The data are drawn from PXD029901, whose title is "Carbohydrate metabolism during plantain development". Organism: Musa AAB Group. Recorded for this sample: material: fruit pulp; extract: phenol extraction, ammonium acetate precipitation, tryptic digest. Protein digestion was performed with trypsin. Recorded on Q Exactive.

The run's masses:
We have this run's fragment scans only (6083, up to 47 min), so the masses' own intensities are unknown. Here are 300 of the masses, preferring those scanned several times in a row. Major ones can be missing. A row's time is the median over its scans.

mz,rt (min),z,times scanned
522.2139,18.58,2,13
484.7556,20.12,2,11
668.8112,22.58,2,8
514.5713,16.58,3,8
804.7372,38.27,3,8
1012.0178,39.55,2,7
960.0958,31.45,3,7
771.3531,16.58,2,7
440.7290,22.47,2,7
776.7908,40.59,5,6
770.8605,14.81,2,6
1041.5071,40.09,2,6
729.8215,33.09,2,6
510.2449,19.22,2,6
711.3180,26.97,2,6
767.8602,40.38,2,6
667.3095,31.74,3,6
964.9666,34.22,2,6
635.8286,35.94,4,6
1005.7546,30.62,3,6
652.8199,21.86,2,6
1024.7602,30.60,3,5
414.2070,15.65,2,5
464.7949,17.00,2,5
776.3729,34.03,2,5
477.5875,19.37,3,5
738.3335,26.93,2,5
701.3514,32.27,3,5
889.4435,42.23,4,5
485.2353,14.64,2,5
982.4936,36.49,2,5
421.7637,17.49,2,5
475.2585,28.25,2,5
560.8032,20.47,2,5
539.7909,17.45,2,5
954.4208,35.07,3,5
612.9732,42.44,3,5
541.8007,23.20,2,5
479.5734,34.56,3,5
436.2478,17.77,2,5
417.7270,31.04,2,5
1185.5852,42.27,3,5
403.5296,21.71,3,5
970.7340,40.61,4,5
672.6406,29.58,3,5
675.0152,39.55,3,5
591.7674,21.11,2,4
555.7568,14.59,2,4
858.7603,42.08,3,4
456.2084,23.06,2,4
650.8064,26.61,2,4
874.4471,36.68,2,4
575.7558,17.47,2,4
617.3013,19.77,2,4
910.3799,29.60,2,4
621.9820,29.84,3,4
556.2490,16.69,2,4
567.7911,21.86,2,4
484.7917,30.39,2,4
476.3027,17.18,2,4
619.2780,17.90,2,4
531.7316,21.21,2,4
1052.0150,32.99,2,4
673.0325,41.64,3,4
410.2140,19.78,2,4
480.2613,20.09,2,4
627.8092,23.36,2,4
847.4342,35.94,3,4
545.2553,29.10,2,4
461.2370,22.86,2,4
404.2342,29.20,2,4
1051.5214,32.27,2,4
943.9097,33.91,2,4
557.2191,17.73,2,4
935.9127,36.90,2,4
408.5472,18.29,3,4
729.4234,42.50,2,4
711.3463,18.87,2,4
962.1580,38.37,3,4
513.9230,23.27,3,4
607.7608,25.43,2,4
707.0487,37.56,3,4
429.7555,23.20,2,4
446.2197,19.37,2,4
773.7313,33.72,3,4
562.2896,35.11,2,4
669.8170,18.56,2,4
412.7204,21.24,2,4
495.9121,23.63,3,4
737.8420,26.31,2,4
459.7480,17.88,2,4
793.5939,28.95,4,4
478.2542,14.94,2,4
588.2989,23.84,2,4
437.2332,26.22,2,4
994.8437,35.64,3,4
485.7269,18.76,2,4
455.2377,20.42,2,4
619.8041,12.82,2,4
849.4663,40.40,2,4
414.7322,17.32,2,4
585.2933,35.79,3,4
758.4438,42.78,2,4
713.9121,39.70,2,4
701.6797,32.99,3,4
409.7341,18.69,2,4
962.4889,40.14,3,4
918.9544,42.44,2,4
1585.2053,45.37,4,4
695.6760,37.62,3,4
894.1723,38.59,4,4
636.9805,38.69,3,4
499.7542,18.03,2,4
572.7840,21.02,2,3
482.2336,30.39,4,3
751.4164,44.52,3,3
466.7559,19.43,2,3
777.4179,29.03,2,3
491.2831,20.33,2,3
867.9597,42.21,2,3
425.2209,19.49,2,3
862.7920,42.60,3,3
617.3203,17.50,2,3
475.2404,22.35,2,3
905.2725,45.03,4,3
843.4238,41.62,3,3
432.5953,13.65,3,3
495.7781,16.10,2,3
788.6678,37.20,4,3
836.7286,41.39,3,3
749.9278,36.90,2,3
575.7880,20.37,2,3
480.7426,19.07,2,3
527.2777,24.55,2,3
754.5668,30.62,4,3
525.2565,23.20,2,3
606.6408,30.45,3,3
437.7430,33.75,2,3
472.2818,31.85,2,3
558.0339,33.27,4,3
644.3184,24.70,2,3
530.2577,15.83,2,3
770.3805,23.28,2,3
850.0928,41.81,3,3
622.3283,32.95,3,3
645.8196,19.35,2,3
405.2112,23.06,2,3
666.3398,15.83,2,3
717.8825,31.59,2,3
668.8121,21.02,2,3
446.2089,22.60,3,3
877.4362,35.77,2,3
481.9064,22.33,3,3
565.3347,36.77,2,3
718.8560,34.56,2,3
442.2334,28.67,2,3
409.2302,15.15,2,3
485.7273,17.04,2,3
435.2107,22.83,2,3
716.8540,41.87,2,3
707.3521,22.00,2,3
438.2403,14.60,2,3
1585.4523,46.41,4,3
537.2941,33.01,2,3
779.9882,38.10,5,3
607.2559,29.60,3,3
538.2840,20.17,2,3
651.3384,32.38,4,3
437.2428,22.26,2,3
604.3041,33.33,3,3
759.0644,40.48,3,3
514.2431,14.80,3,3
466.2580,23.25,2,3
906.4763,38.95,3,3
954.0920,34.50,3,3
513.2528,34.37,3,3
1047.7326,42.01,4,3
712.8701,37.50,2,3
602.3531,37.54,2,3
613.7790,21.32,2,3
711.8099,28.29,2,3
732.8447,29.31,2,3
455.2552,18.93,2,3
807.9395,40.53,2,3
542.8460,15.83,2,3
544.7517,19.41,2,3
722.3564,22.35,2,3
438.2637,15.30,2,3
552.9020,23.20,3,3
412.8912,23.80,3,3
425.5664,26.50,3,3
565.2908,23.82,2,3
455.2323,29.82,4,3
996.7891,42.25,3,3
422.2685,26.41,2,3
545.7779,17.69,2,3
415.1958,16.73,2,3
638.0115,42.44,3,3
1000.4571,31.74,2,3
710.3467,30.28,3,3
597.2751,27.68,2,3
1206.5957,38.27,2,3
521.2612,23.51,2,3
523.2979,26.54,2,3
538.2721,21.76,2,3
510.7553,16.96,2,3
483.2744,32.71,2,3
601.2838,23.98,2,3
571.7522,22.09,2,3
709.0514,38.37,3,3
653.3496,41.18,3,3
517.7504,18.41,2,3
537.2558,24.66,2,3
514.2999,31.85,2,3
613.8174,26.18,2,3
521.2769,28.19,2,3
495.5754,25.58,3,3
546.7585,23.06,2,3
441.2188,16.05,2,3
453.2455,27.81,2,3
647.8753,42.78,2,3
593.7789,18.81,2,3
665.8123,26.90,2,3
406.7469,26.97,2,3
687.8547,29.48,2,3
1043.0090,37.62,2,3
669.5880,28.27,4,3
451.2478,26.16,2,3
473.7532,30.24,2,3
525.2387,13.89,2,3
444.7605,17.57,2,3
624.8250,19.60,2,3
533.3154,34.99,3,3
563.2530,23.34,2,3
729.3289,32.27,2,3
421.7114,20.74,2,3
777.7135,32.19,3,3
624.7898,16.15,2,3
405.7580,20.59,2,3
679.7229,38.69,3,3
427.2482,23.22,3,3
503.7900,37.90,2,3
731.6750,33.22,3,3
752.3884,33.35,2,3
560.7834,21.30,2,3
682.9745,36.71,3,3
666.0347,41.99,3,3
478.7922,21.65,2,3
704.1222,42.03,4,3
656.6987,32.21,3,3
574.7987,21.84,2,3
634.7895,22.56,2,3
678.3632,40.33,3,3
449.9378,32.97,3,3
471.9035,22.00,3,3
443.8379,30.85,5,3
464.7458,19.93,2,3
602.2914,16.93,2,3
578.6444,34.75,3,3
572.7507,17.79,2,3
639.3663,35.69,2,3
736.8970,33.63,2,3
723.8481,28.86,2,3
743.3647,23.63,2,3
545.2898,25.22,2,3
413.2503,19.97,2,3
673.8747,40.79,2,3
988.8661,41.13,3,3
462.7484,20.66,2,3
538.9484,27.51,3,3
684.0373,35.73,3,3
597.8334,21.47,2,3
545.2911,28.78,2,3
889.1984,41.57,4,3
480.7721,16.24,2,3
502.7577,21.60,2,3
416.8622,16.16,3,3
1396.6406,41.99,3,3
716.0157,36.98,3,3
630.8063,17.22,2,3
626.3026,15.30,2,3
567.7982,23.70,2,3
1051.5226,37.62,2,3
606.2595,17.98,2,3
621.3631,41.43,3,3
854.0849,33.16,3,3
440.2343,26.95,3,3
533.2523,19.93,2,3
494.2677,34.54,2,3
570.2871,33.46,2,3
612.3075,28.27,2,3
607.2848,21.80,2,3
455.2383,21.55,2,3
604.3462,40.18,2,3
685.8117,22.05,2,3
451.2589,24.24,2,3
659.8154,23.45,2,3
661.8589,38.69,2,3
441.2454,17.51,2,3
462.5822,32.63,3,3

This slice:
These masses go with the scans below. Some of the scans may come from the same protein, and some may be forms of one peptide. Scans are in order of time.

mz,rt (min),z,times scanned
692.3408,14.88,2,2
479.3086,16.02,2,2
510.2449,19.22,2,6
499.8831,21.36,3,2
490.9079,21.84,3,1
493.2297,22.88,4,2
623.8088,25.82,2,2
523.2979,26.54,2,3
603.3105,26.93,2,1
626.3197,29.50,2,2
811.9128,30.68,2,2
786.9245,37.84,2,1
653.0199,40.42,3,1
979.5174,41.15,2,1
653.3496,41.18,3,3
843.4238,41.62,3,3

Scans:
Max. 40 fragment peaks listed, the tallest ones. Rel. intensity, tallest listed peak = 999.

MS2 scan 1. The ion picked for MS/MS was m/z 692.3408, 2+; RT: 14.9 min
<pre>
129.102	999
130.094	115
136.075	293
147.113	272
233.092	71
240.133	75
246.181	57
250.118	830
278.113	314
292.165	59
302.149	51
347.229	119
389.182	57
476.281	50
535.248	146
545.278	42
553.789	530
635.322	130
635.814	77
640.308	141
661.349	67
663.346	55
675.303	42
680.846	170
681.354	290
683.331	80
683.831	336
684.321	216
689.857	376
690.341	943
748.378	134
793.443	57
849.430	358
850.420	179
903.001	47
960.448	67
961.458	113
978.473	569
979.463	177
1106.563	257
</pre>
Potential peptides:
  NYKETSGQETVK (99%)
Source protein: Proteasome subunit alpha type (GSMUA_60650.1, A0A804HZJ0, Musa acuminata)
Annotation: y1 (147.113); y2 (246.181); y3 (347.229); y6 (661.349); y7 (748.378); y8 (849.430); y9 (978.473); y10 (1106.563); y10++ (553.789); y11++ (635.322); b2 (278.113); b4 (535.248); y1-H2O (129.102); y9-H2O (960.448); y9-NH3 (961.458); y10-NH3++ (545.278); b3-NH3 (389.182); a2 (250.118); parent-H2O++ (683.331); parent-NH3++ (683.831); internal-YK (292.165); imm. Y (136.075)

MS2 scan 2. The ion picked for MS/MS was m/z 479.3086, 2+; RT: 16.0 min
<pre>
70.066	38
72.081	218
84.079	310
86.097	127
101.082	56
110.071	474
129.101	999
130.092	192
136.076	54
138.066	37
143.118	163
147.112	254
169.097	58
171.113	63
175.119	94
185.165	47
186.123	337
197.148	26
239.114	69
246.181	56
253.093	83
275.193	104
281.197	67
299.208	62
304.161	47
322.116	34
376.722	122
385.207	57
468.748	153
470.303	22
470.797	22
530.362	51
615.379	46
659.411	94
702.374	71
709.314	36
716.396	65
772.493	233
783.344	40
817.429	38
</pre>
Potential peptides:
  GKLEAALKK (99%)
Source protein: Uncharacterized protein (A0A804KZ72, Musa acuminata)
Annotation: y1 (147.112); y5 (530.362); y6 (659.411); y7 (772.493); b2 (186.123); b3 (299.208); y1-H2O (129.101); b2-NH3 (169.097); b3-H2O (281.197); parent-H2O++ (470.303); parent-NH3++ (470.797); internal-LEAA (385.207); imm. K-NH3 (84.079); imm. L/I (86.097)

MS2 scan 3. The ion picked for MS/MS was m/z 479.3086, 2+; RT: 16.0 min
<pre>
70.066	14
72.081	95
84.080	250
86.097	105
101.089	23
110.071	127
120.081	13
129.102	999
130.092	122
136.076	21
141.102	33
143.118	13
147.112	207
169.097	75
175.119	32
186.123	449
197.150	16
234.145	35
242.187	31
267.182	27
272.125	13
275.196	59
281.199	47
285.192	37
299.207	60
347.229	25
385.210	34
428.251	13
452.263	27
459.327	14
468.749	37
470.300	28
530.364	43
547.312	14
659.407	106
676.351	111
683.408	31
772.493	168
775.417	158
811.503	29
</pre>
Same precursor as scan 2 and at about the same time. The peaks in common include that scan's b2, b3, y1, y5, y6 and y7.
Potential peptides:
  GKLEAALKK (99%)
Source protein: Uncharacterized protein (A0A804KZ72, Musa acuminata)
Annotation: y1 (147.112); y4 (459.327); y5 (530.364); y6 (659.407); y7 (772.493); b2 (186.123); b3 (299.207); b4 (428.251); b7 (683.408); b8 (811.503); y1-H2O (129.102); b2-NH3 (169.097); b3-H2O (281.199); parent-H2O++ (470.300); internal-EAA (272.125); internal-LEAA (385.210); imm. K-NH3 (84.080); imm. L/I (86.097)

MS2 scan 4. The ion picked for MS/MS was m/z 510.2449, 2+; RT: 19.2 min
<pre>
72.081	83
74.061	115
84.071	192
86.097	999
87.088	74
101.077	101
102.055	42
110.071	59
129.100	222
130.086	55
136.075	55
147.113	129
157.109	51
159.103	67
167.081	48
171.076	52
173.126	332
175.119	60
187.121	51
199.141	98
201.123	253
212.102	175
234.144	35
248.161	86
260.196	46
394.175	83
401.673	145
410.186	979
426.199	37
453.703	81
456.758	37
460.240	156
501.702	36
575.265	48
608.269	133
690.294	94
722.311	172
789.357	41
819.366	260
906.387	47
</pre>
Potential peptides:
  ISPNVDC(+57.02)SK (99%)
Source protein: Non-specific lipid-transfer protein (GSMUA_123300.1, A0A804IQP6, Musa acuminata)
Annotation: y1 (147.113); y2 (234.144); y3 (394.175); y5 (608.269); y6 (722.311); y7 (819.366); y7++ (410.186); y8++ (453.703); b2 (201.123); y1-NH3 (130.086); y7-NH3++ (401.673); a2 (173.126); internal-PN (212.102); internal-PNVD (426.199); imm. V (72.081); imm. L/I (86.097)

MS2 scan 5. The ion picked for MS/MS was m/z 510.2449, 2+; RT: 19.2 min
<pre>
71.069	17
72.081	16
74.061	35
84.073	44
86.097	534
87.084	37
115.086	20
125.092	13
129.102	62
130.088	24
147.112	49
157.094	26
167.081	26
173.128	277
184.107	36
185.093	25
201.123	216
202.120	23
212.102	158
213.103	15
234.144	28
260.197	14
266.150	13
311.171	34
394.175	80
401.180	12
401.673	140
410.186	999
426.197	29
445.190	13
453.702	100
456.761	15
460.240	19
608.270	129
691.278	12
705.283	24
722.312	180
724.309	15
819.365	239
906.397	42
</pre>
Same precursor as scan 4 and at about the same time. The peaks in common include that scan's y1, y2, y3, y5, y6, y7, y7++ and y8++.
Potential peptides:
  ISPNVDC(+57.02)SK (99%)
Source protein: Non-specific lipid-transfer protein (GSMUA_123300.1, A0A804IQP6, Musa acuminata)
Annotation: y1 (147.112); y2 (234.144); y3 (394.175); y5 (608.270); y6 (722.312); y7 (819.365); y7++ (410.186); y8 (906.397); y8++ (453.702); b2 (201.123); y1-H2O (129.102); y1-NH3 (130.088); y6-NH3 (705.283); y7-H2O++ (401.180); y7-NH3++ (401.673); y8-NH3++ (445.190); a2 (173.128); internal-SP-H2O (167.081); internal-PN-CO (184.107); internal-SP (185.093); internal-PN (212.102); internal-PNV (311.171); internal-PNVD (426.197); imm. V (72.081); imm. L/I (86.097)

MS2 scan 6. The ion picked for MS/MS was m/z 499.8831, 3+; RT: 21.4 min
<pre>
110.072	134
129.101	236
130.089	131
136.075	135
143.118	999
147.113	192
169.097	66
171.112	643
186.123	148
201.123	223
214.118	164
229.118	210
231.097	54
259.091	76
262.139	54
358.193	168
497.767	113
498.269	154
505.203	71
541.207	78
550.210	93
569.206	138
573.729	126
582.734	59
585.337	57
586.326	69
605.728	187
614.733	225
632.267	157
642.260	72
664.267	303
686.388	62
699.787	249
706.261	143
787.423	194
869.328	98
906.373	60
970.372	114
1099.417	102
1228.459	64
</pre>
Potential peptides:
  VAVEETYHC(+57.02)M(+15.99)DK (99%)
Source protein: Uncharacterized protein (A0A804KZ72, Musa acuminata)
Annotation: y1 (147.113); y2 (262.139); y4 (569.206); y5 (706.261); y6 (869.328); y7 (970.372); y8 (1099.417); y8++ (550.210); y9 (1228.459); y9++ (614.733); y10++ (664.267); y11++ (699.787); b2 (171.112); y1-H2O (129.101); y4-CH4SO (505.203); y7-CH4SO (906.373); y8-H2O++ (541.207); y9-CH4SO++ (582.734); y9-H2O++ (605.728); y10-CH4SO++ (632.267); a2 (143.118); internal-VE-CO (201.123); internal-VE (229.118); internal-ET (231.097); internal-EE (259.091); imm. H (110.072); imm. Y (136.075)

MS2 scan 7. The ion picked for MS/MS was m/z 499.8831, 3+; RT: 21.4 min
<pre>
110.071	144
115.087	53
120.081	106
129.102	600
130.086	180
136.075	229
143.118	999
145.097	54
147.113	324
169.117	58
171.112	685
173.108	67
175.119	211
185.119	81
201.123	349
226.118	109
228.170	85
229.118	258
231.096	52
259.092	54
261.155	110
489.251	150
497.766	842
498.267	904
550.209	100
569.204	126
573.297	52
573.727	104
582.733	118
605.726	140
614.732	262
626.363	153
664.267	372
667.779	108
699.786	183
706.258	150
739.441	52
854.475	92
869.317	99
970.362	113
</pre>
The same precursor as scan 6 and at about the same time. The peaks in common include scan 6's y4, y5, y6, y7, y8++, y9++, y10++ and y11++.
Potential peptides:
  VAVEETYHC(+57.02)M(+15.99)DK (99%)
Source protein: Uncharacterized protein (A0A804KZ72, Musa acuminata)
Annotation: y1 (147.113); y4 (569.204); y5 (706.258); y6 (869.317); y7 (970.362); y8++ (550.209); y9++ (614.732); y10++ (664.267); y11++ (699.786); b2 (171.112); y1-H2O (129.102); y1-NH3 (130.086); y9-CH4SO++ (582.733); y9-H2O++ (605.726); a2 (143.118); internal-VE-CO (201.123); internal-VE (229.118); internal-ET (231.096); internal-EE (259.092); imm. H (110.071); imm. Y (136.075)

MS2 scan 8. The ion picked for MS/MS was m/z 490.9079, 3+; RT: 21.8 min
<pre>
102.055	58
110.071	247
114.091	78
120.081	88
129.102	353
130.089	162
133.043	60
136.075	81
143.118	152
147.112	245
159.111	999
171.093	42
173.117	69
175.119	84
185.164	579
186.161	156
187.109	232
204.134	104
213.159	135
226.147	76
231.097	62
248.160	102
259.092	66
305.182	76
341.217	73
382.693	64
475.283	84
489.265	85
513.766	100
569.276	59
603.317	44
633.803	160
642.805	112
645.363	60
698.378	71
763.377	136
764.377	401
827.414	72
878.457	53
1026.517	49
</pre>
Potential peptides:
  SVEEAQEHAELTK (99%)
Source protein: (wild Malaysian banana) hypothetical protein (GSMUA_168230.1, A0A8D7AEB6, Musa acuminata)
Annotation: y1 (147.112); y2 (248.160); y6 (698.378); y7 (827.414); y9 (1026.517); y9++ (513.766); y11++ (642.805); b2 (187.109); y1-H2O (129.102); y10-H2O++ (569.276); y11-H2O++ (633.803); a2 (159.111); internal-EE-CO (231.097); internal-EE (259.092); imm. E (102.055); imm. H (110.071)

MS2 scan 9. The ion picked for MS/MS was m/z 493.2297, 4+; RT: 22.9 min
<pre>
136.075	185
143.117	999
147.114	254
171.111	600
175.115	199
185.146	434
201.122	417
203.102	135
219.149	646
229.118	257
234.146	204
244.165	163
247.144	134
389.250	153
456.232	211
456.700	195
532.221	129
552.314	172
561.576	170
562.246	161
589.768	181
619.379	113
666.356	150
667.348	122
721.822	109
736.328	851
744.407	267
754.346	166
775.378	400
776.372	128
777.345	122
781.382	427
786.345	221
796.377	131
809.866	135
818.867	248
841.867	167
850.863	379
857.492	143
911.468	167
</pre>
Relative to scan 6, this peptide measures about 472.26 Da heavier. Shared peaks include scan 6's b2 and y1. Moved by the same mass, divided by the ion's charge: that scan's y8++ to 786.345 (y13++ here), y9++ to 850.863 (y14++ here).
Potential peptides:
  VAVEETYHC(+57.02)M(+15.99)DKGSISK (98%)
Source protein: Uncharacterized protein (A0A804KZ72, Musa acuminata)
Annotation: y1 (147.114); y2 (234.146); y6 (619.379); y10++ (589.768); y12++ (721.822); y13++ (786.345); y14++ (850.863); b2 (171.111); y13-CH4SO++ (754.346); y13-H2O++ (777.345); y14-CH4SO++ (818.867); y14-H2O++ (841.867); a2 (143.117); imm. Y (136.075)

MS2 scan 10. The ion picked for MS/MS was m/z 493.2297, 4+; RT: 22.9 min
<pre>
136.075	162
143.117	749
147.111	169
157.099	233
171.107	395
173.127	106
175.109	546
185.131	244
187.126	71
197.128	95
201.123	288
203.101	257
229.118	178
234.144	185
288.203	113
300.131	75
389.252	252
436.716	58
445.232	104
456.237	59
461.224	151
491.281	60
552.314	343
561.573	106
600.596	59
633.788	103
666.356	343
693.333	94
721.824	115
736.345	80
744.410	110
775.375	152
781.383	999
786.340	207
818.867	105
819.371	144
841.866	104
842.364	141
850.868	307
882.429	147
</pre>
Same precursor as scan 9 and at about the same time. Shared peaks include scan 9's y1, y2, y12++, y13++ and y14++.
Potential peptides:
  VAVEETYHC(+57.02)M(+15.99)DKGSISK (90%)
Source protein: Uncharacterized protein (A0A804KZ72, Musa acuminata)
Annotation: y1 (147.111); y2 (234.144); y5 (491.281); y12++ (721.824); y13++ (786.340); y14++ (850.868); y15+++ (600.596); y14-CH4SO++ (818.867); y14-H2O++ (841.866); y14-NH3++ (842.364); a2 (143.117); imm. Y (136.075); y14-CH4SO++ M+1 (819.371)

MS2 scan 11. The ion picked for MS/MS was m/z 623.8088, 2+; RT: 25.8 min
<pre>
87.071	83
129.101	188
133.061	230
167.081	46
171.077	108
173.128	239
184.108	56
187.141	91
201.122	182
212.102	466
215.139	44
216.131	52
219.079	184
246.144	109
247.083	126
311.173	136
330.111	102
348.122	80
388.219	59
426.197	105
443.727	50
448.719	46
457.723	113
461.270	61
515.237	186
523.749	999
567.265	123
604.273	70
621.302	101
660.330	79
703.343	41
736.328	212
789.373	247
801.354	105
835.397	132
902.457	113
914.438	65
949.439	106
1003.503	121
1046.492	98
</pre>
Relative to scan 4, the neutral mass is about 227.13 Da heavier. Shared peaks include scan 4's b2. Shifted by that mass: that scan's y2 to 461.270 (y4 here), y3 to 621.302 (y5 here), y5 to 835.397 (y7 here), y6 to 949.439 (y8 here), y7 to 1046.492 (y9 here).
Potential peptides:
  ISPNVDC(+57.02)SKIN (99%)
Source protein: Non-specific lipid-transfer protein (GSMUA_123300.1, A0A804IQP6, Musa acuminata)
Annotation: y1 (133.061); y2 (246.144); y4 (461.270); y5 (621.302); y6 (736.328); y7 (835.397); y8 (949.439); y9 (1046.492); y9++ (523.749); y10++ (567.265); b2 (201.122); y5-NH3 (604.273); y9-NH3++ (515.237); a2 (173.128); internal-PN-CO (184.108); internal-PN (212.102); internal-PNV (311.173); internal-PNVD (426.197)

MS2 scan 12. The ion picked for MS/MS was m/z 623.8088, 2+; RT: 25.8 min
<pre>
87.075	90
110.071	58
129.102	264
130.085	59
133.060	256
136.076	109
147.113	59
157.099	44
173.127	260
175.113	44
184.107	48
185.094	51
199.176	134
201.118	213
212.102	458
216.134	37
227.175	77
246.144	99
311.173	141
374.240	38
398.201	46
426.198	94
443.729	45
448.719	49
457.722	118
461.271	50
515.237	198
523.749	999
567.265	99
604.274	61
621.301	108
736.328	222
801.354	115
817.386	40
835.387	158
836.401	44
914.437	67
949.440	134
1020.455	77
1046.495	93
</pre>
Same precursor as scan 11 and at about the same time. The peaks in common include that scan's y2, y4, y5, y6, y8, y9, y9++ and y10++.
Potential peptides:
  ISPNVDC(+57.02)SKIN (99%)
Source protein: Non-specific lipid-transfer protein (GSMUA_123300.1, A0A804IQP6, Musa acuminata)
Annotation: y1 (133.060); y2 (246.144); y3 (374.240); y4 (461.271); y5 (621.301); y6 (736.328); y8 (949.440); y9 (1046.495); y9++ (523.749); y10++ (567.265); y5-NH3 (604.274); y7-H2O (817.386); y9-NH3++ (515.237); a2 (173.127); internal-PN-CO (184.107); internal-SP (185.094); internal-PN (212.102); internal-SK (216.134); internal-PNV (311.173); internal-SPNV (398.201); internal-PNVD (426.198)

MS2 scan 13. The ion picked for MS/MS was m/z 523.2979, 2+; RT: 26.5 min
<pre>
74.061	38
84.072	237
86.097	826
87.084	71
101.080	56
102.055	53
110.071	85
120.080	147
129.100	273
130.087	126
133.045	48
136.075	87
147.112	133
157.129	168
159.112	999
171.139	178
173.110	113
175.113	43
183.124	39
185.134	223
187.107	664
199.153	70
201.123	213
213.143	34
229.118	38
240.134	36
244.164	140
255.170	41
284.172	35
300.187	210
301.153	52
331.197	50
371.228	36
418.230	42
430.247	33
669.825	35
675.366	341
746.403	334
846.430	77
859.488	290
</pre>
Potential peptides:
  SVLAGSISSPK (99%)
Source protein: Uncharacterized protein (A0A804KZ72, Musa acuminata)
Annotation: y1 (147.112); y2 (244.164); y3 (331.197); y4 (418.230); y7 (675.366); y8 (746.403); y9 (859.488); y9++ (430.247); b2 (187.107); b4 (371.228); y1-H2O (129.100); y1-NH3 (130.087); a2 (159.112); internal-SI (201.123); imm. L/I (86.097)

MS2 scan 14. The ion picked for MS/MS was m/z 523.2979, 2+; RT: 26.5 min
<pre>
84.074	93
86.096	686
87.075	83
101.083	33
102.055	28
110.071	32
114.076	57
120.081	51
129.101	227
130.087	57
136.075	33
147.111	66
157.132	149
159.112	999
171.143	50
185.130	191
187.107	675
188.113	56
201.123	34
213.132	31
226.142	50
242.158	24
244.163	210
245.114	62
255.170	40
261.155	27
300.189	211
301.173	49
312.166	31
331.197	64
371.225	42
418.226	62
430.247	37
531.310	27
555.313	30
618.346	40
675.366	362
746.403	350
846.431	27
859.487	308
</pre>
The same precursor as scan 13 and at about the same time. Shared peaks include that scan's y1, y2, y3, y4, y7, y8, y9 and y9++.
Potential peptides:
  SVLAGSISSPK (99%)
Source protein: Uncharacterized protein (A0A804KZ72, Musa acuminata)
Annotation: y1 (147.111); y2 (244.163); y3 (331.197); y4 (418.226); y5 (531.310); y6 (618.346); y7 (675.366); y8 (746.403); y9 (859.487); y9++ (430.247); b2 (187.107); b3 (300.189); b4 (371.225); y1-H2O (129.101); y1-NH3 (130.087); a2 (159.112); internal-LA-CO (157.132); internal-LA (185.130); internal-SI (201.123); imm. L/I (86.096); b2 M+1 (188.113)

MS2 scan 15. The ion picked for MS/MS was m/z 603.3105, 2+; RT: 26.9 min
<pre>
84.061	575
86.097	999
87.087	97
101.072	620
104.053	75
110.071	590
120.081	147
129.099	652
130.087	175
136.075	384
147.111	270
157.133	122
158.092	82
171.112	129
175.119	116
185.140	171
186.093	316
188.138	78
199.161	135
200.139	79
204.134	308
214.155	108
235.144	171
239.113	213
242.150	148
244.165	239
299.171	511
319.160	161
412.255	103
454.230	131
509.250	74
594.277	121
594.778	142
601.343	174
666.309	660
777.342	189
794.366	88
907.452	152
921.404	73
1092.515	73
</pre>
Potential peptides:
  LGQLQPDGSYK (99%)
Source protein: Costars family protein (GSMUA_336950.1, A0A804K2C6, Musa acuminata)
Annotation: y1 (147.111); y4 (454.230); y6 (666.309); y7 (794.366); y8 (907.452); b2 (171.112); b3 (299.171); b4 (412.255); y1-NH3 (130.087); y7-NH3 (777.342); y9-H2O++ (509.250); internal-QL-CO (214.155); internal-QL (242.150); imm. L/I (86.097); imm. Q (101.072); imm. Y (136.075)

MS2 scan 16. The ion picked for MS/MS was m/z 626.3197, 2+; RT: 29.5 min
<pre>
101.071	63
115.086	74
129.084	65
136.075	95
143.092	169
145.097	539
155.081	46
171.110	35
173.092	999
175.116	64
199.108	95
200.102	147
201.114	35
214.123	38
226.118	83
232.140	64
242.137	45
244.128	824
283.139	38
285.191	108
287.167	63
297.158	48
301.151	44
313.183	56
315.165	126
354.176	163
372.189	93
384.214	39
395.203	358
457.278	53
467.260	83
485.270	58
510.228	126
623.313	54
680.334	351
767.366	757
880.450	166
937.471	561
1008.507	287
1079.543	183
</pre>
Potential peptides:
  TAAAGLSGIDYGR (99%)
Source protein: Non-specific lipid-transfer protein (GSMUA_123300.1, A0A804IQP6, Musa acuminata)
Annotation: y1 (175.116); y2 (232.140); y3 (395.203); y4 (510.228); y5 (623.313); y6 (680.334); y7 (767.366); y8 (880.450); y9 (937.471); y10 (1008.507); y11 (1079.543); b2 (173.092); b3 (244.128); b4 (315.165); b5 (372.189); b6 (485.270); b2-H2O (155.081); b3-H2O (226.118); b4-H2O (297.158); b5-H2O (354.176); b6-H2O (467.260); a2 (145.097); a6 (457.278); internal-AAG (200.102); internal-AAGL (313.183); imm. Y (136.075)

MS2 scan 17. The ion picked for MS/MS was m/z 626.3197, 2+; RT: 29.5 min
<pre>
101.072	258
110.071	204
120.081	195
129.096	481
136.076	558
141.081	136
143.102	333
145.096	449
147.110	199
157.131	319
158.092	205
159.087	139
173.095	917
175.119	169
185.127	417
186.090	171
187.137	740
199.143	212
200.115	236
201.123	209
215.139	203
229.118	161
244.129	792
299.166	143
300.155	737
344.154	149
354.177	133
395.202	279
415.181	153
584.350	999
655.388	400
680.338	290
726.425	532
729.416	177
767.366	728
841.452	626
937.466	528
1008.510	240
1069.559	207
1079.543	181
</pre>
Same precursor as scan 16 and at about the same time. The peaks in common include that scan's b3, y1, y3, y6, y7, y9, y10 and y11.
Potential peptides:
  TAAAGLSGIDYGR (99%)
Source protein: Non-specific lipid-transfer protein (GSMUA_123300.1, A0A804IQP6, Musa acuminata)
Annotation: y1 (175.119); y3 (395.202); y6 (680.338); y7 (767.366); y9 (937.466); y10 (1008.510); y11 (1079.543); b2 (173.095); b3 (244.129); y1-NH3 (158.092); b5-H2O (354.177); a2 (145.096); imm. Y (136.076)

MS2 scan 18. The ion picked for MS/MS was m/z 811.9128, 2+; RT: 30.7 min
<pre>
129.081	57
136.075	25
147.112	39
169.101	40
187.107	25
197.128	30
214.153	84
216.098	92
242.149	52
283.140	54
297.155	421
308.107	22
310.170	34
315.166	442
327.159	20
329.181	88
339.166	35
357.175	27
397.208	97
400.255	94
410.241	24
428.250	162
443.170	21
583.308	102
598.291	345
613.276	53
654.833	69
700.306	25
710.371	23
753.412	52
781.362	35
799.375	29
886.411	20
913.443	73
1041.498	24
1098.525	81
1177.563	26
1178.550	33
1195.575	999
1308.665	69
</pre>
Potential peptides:
  VSQLPGQC(+57.02)GISVSYK (99%)
Source protein: Non-specific lipid-transfer protein (GSMUA_123300.1, A0A804IQP6, Musa acuminata)
Annotation: y1 (147.112); y3 (397.208); y5 (583.308); y7 (753.412); y8 (913.443); y9 (1041.498); y10 (1098.525); y11 (1195.575); y11++ (598.291); y12 (1308.665); y12++ (654.833); b2 (187.107); b3 (315.166); b4 (428.250); y11-H2O (1177.563); y11-NH3 (1178.550); b3-H2O (297.155); b4-H2O (410.241); a4 (400.255); internal-QL-CO (214.153); internal-SQ (216.098); internal-QL (242.149); internal-PGQ (283.140); internal-SQL (329.181); internal-PGQC(+57.02) (443.170); internal-PGQC(+57.02)GI (613.276); imm. Y (136.075)

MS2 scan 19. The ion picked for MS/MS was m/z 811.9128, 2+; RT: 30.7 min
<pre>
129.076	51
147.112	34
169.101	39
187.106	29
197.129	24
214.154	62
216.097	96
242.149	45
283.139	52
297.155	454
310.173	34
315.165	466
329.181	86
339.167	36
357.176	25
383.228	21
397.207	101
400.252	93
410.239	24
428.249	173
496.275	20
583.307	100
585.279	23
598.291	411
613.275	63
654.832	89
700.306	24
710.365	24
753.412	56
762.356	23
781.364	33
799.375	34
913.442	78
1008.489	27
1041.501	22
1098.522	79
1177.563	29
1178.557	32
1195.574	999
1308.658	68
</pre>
The same precursor as scan 18 and at about the same time. Shared peaks include scan 18's y7, y8, y9, y10, y11, y11++, y12 and y12++.
Potential peptides:
  VSQLPGQC(+57.02)GISVSYK (99%)
Source protein: Non-specific lipid-transfer protein (GSMUA_123300.1, A0A804IQP6, Musa acuminata)
Annotation: y1 (147.112); y2 (310.173); y3 (397.207); y4 (496.275); y5 (583.307); y7 (753.412); y8 (913.442); y9 (1041.501); y10 (1098.522); y11 (1195.574); y11++ (598.291); y12 (1308.658); y12++ (654.832); b2 (187.106); b3 (315.165); b4 (428.249); y11-H2O (1177.563); y11-NH3 (1178.557); b3-H2O (297.155); b4-H2O (410.239); a4 (400.252); internal-QL-CO (214.154); internal-SQ (216.097); internal-QL (242.149); internal-PGQ (283.139); internal-SQL (329.181); internal-PGQC(+57.02)GI (613.275)

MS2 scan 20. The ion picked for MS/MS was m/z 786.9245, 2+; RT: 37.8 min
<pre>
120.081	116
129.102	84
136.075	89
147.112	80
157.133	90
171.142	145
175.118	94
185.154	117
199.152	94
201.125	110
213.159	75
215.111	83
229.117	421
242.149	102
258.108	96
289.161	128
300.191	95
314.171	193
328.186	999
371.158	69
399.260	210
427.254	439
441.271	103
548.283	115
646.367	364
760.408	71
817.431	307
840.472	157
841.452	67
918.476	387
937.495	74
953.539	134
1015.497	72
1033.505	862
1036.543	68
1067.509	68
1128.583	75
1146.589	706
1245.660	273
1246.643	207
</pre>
Potential peptides:
  IDVVIDTGNPFLNR (99%)
Source protein: Uncharacterized protein (A0A804KZ72, Musa acuminata)
Annotation: y1 (175.118); y2 (289.161); y5 (646.367); y6 (760.408); y7 (817.431); y8 (918.476); y9 (1033.505); y10 (1146.589); y11 (1245.660); b2 (229.117); b3 (328.186); b4 (427.254); y9-H2O (1015.497); y10-H2O (1128.583); a2 (201.125); a3 (300.191); a4 (399.260); internal-VI (213.159); internal-DVV (314.171); imm. F (120.081)

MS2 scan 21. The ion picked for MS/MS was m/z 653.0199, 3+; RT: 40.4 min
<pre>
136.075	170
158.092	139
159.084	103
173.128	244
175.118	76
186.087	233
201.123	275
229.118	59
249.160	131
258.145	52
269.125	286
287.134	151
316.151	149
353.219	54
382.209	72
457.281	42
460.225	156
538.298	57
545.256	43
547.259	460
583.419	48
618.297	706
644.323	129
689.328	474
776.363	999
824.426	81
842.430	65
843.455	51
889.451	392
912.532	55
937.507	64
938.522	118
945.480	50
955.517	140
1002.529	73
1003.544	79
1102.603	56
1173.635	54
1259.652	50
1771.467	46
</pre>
Potential peptides:
  NATLGGAISGLLISAASNNGR (99%)
Source protein: Uncharacterized protein (A0A804KZ72, Musa acuminata)
Annotation: y1 (175.118); y4 (460.225); y5 (547.259); y6 (618.297); y7 (689.328); y8 (776.363); y9 (889.451); y10 (1002.529); y13 (1259.652); b2 (186.087); b3 (287.134); b10 (842.430); b11 (955.517); b3-H2O (269.125); b4-H2O (382.209); b10-H2O (824.426); b11-H2O (937.507); a2 (158.092); internal-IS-CO (173.128); internal-IS (201.123); internal-ISG (258.145)

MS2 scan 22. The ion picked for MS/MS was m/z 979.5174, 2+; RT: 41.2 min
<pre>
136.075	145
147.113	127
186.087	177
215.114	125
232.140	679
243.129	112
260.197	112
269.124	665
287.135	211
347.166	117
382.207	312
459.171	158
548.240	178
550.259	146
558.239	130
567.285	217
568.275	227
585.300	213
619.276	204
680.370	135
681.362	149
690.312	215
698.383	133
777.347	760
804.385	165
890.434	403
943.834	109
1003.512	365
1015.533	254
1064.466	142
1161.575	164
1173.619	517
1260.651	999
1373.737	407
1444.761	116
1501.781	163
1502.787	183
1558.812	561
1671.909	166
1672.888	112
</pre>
Compared with scan 21, this peptide measures about 0.98 Da heavier. The peaks in common include scan 21's b2 and b3. Shifted by that mass: scan 21's y5 to 548.240, y6 to 619.276, y7 to 690.312, y8 to 777.347, y9 to 890.434.
Potential peptides:
  NATLGGAISGLLISAASNN(+0.98)GR (99%)
Source protein: Uncharacterized protein (A0A804KZ72, Musa acuminata)
Annotation: y2 (232.140); y3 (347.166); y5 (548.240); y6 (619.276); y7 (690.312); y8 (777.347); y9 (890.434); y10 (1003.512); y12 (1173.619); y13 (1260.651); y14 (1373.737); y15 (1444.761); y16 (1501.781); y17 (1558.812); y18 (1671.909); b2 (186.087); b3 (287.135); b7 (585.300); b8 (698.383); y2-NH3 (215.114); b3-H2O (269.124); b4-H2O (382.207); b7-H2O (567.285); b7-NH3 (568.275); b8-H2O (680.370); b8-NH3 (681.362); y16 M+1 (1502.787)

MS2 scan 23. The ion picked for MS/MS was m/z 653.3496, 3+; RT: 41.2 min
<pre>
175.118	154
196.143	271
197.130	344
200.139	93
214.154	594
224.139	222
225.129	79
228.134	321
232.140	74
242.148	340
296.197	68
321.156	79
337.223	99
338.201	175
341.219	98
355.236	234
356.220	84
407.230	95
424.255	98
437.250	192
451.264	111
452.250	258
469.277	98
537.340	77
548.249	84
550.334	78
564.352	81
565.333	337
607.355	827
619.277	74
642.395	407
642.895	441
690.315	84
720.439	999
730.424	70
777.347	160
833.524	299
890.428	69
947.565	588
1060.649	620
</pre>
Same neutral mass as scan 22, in a different charge state and at about the same time. The peaks in common include scan 22's y2, y6, y7, y8 and y9.
Potential peptides:
  NATLGGAISGLLISAASNN(+0.98)GR (75%)
  NATLGGAISGLLISAASN(+0.98)NGR (10%)
The peaks do not settle the modification site.
Source protein: Uncharacterized protein (A0A804KZ72, Musa acuminata)
Annotation for the leading candidate: y1 (175.118); y2 (232.140); y6 (619.277); y7 (690.315); y8 (777.347); y9 (890.428)

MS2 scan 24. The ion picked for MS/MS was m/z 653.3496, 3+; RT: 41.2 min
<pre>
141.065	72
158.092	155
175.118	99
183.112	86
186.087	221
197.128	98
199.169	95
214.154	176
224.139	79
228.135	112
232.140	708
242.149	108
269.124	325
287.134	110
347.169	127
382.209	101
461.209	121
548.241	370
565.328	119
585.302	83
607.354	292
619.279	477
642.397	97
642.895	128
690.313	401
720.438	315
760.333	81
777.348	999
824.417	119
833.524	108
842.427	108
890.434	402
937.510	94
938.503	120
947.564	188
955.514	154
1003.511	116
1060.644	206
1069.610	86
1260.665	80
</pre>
The same neutral mass as scan 22, in a different charge state and at about the same time. Shared peaks include that scan's y3, y5, y6, y7, y8, y9, y10 and y13.
Potential peptides:
  NATLGGAISGLLISAASNN(+0.98)GR (99%)
Source protein: Uncharacterized protein (A0A804KZ72, Musa acuminata)
Annotation: y1 (175.118); y2 (232.140); y3 (347.169); y4 (461.209); y5 (548.241); y6 (619.279); y7 (690.313); y8 (777.348); y9 (890.434); y10 (1003.511); y13 (1260.665); b2 (186.087); b3 (287.134); b7 (585.302); b10 (842.427); b11 (955.514); b3-H2O (269.124); b4-H2O (382.209); b10-H2O (824.417); b11-H2O (937.510); b11-NH3 (938.503); a2 (158.092); internal-LGG (228.135); internal-GAI (242.149)

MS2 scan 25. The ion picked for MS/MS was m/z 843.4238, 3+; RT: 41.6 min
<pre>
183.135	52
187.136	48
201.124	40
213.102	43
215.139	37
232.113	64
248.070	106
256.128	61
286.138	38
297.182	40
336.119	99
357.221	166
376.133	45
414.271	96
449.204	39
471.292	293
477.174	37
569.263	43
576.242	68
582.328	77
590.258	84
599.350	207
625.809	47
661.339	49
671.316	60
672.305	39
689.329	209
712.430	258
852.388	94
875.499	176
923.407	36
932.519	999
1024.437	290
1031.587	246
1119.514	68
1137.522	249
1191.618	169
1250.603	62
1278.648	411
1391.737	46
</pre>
Potential peptides:
  ITC(+57.02)SQVYGDLISC(+57.02)VGYLQGGPIK (50%)
  LTC(+57.02)SQVYGDLISC(+57.02)VGYLQGGPIK (50%)
These differ only by I and L, which have the same mass.
Source protein: Non-specific lipid-transfer protein (GSMUA_123300.1, A0A804IQP6, Musa acuminata)
Annotation for the leading candidate: y4 (414.271); y5 (471.292); y6 (599.350); y7 (712.430); y8 (875.499); y9 (932.519); y10 (1031.587); y11 (1191.618); y12 (1278.648); y13 (1391.737); b2 (215.139); b5 (590.258); b6 (689.329); b7 (852.388); b9 (1024.437); b10 (1137.522); b11 (1250.603); y6-NH3 (582.328); b6-H2O (671.316); b6-NH3 (672.305); b10-H2O (1119.514); internal-IS (201.124); internal-C(+57.02)S (248.070); internal-GDL (286.138); internal-YGD (336.119); internal-YGDL (449.204); internal-TC(+57.02)SQ (477.174)

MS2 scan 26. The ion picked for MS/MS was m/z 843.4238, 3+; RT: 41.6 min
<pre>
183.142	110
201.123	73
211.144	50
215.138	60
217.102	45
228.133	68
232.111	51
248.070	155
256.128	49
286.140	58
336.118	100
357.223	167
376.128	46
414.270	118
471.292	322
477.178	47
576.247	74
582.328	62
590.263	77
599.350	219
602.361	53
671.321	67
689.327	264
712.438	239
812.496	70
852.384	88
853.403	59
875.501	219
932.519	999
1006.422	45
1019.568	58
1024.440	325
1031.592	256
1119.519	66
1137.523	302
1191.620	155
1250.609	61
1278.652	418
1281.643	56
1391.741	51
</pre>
Potential peptides:
  ITC(+57.02)SQVYGDLISC(+57.02)VGYLQGGPIK (50%)
  LTC(+57.02)SQVYGDLISC(+57.02)VGYLQGGPIK (50%)
These differ only by I and L, which have the same mass.
Source protein: Non-specific lipid-transfer protein (GSMUA_123300.1, A0A804IQP6, Musa acuminata)
Annotation for the leading candidate: y4 (414.270); y5 (471.292); y6 (599.350); y7 (712.438); y8 (875.501); y9 (932.519); y10 (1031.592); y11 (1191.620); y12 (1278.652); y13 (1391.741); b2 (215.138); b5 (590.263); b6 (689.327); b7 (852.384); b9 (1024.440); b10 (1137.523); b11 (1250.609); y6-NH3 (582.328); b6-H2O (671.321); b9-H2O (1006.422); b10-H2O (1119.519); internal-IS (201.123); internal-PI (211.144); internal-QV (228.133); internal-C(+57.02)S (248.070); internal-GDL (286.140); internal-YGD (336.118); internal-C(+57.02)SQ (376.128); internal-TC(+57.02)SQ (477.178)

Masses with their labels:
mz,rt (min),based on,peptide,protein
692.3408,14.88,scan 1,NYKETSGQETVK,Proteasome subunit alpha type (A0A804HZJ0)
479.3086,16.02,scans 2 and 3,GKLEAALKK,Uncharacterized protein (A0A804KZ72)
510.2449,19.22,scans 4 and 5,ISPNVDC(+57.02)SK,Non-specific lipid-transfer protein (A0A804IQP6)
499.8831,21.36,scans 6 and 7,VAVEETYHC(+57.02)M(+15.99)DK,Uncharacterized protein (A0A804KZ72)
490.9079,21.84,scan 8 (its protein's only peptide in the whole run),SVEEAQEHAELTK,(wild Malaysian banana) hypothetical protein (A0A8D7AEB6) (rests on one peptide)
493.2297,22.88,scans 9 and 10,VAVEETYHC(+57.02)M(+15.99)DKGSISK,Uncharacterized protein (A0A804KZ72)
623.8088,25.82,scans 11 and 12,ISPNVDC(+57.02)SKIN,Non-specific lipid-transfer protein (A0A804IQP6)
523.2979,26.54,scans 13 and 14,SVLAGSISSPK,Uncharacterized protein (A0A804KZ72)
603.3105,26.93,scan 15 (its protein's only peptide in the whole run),LGQLQPDGSYK,Costars family protein (A0A804K2C6) (rests on one peptide)
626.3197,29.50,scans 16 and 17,TAAAGLSGIDYGR,Non-specific lipid-transfer protein (A0A804IQP6)
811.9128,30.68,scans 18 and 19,VSQLPGQC(+57.02)GISVSYK,Non-specific lipid-transfer protein (A0A804IQP6)
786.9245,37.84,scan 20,IDVVIDTGNPFLNR,Uncharacterized protein (A0A804KZ72)
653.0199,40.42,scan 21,NATLGGAISGLLISAASNNGR,Uncharacterized protein (A0A804KZ72)
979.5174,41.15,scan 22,NATLGGAISGLLISAASNN(+0.98)GR,Uncharacterized protein (A0A804KZ72)
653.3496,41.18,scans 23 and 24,NATLGGAISGLLISAASNN(+0.98)GR,Uncharacterized protein (A0A804KZ72)
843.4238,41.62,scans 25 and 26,ITC(+57.02)SQVYGDLISC(+57.02)VGYLQGGPIK (I or L uncertain),Non-specific lipid-transfer protein (A0A804IQP6)

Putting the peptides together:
- Scans 2, 3, 6, 7, 9, 10, 13, 14, 20, 21, 22, 23 and 24: 6 peptides of Uncharacterized protein (A0A804KZ72, Musa acuminata). These scans cover residues 4-28, 44-69 and 102-122 of its 146 residues.
- Scans 4, 5, 11, 12, 16, 17, 18, 19, 25 and 26: 5 peptides of Non-specific lipid-transfer protein (GSMUA_123300.1, A0A804IQP6, Musa acuminata). These scans cover residues 30-52 and 81-119 of its 119 residues.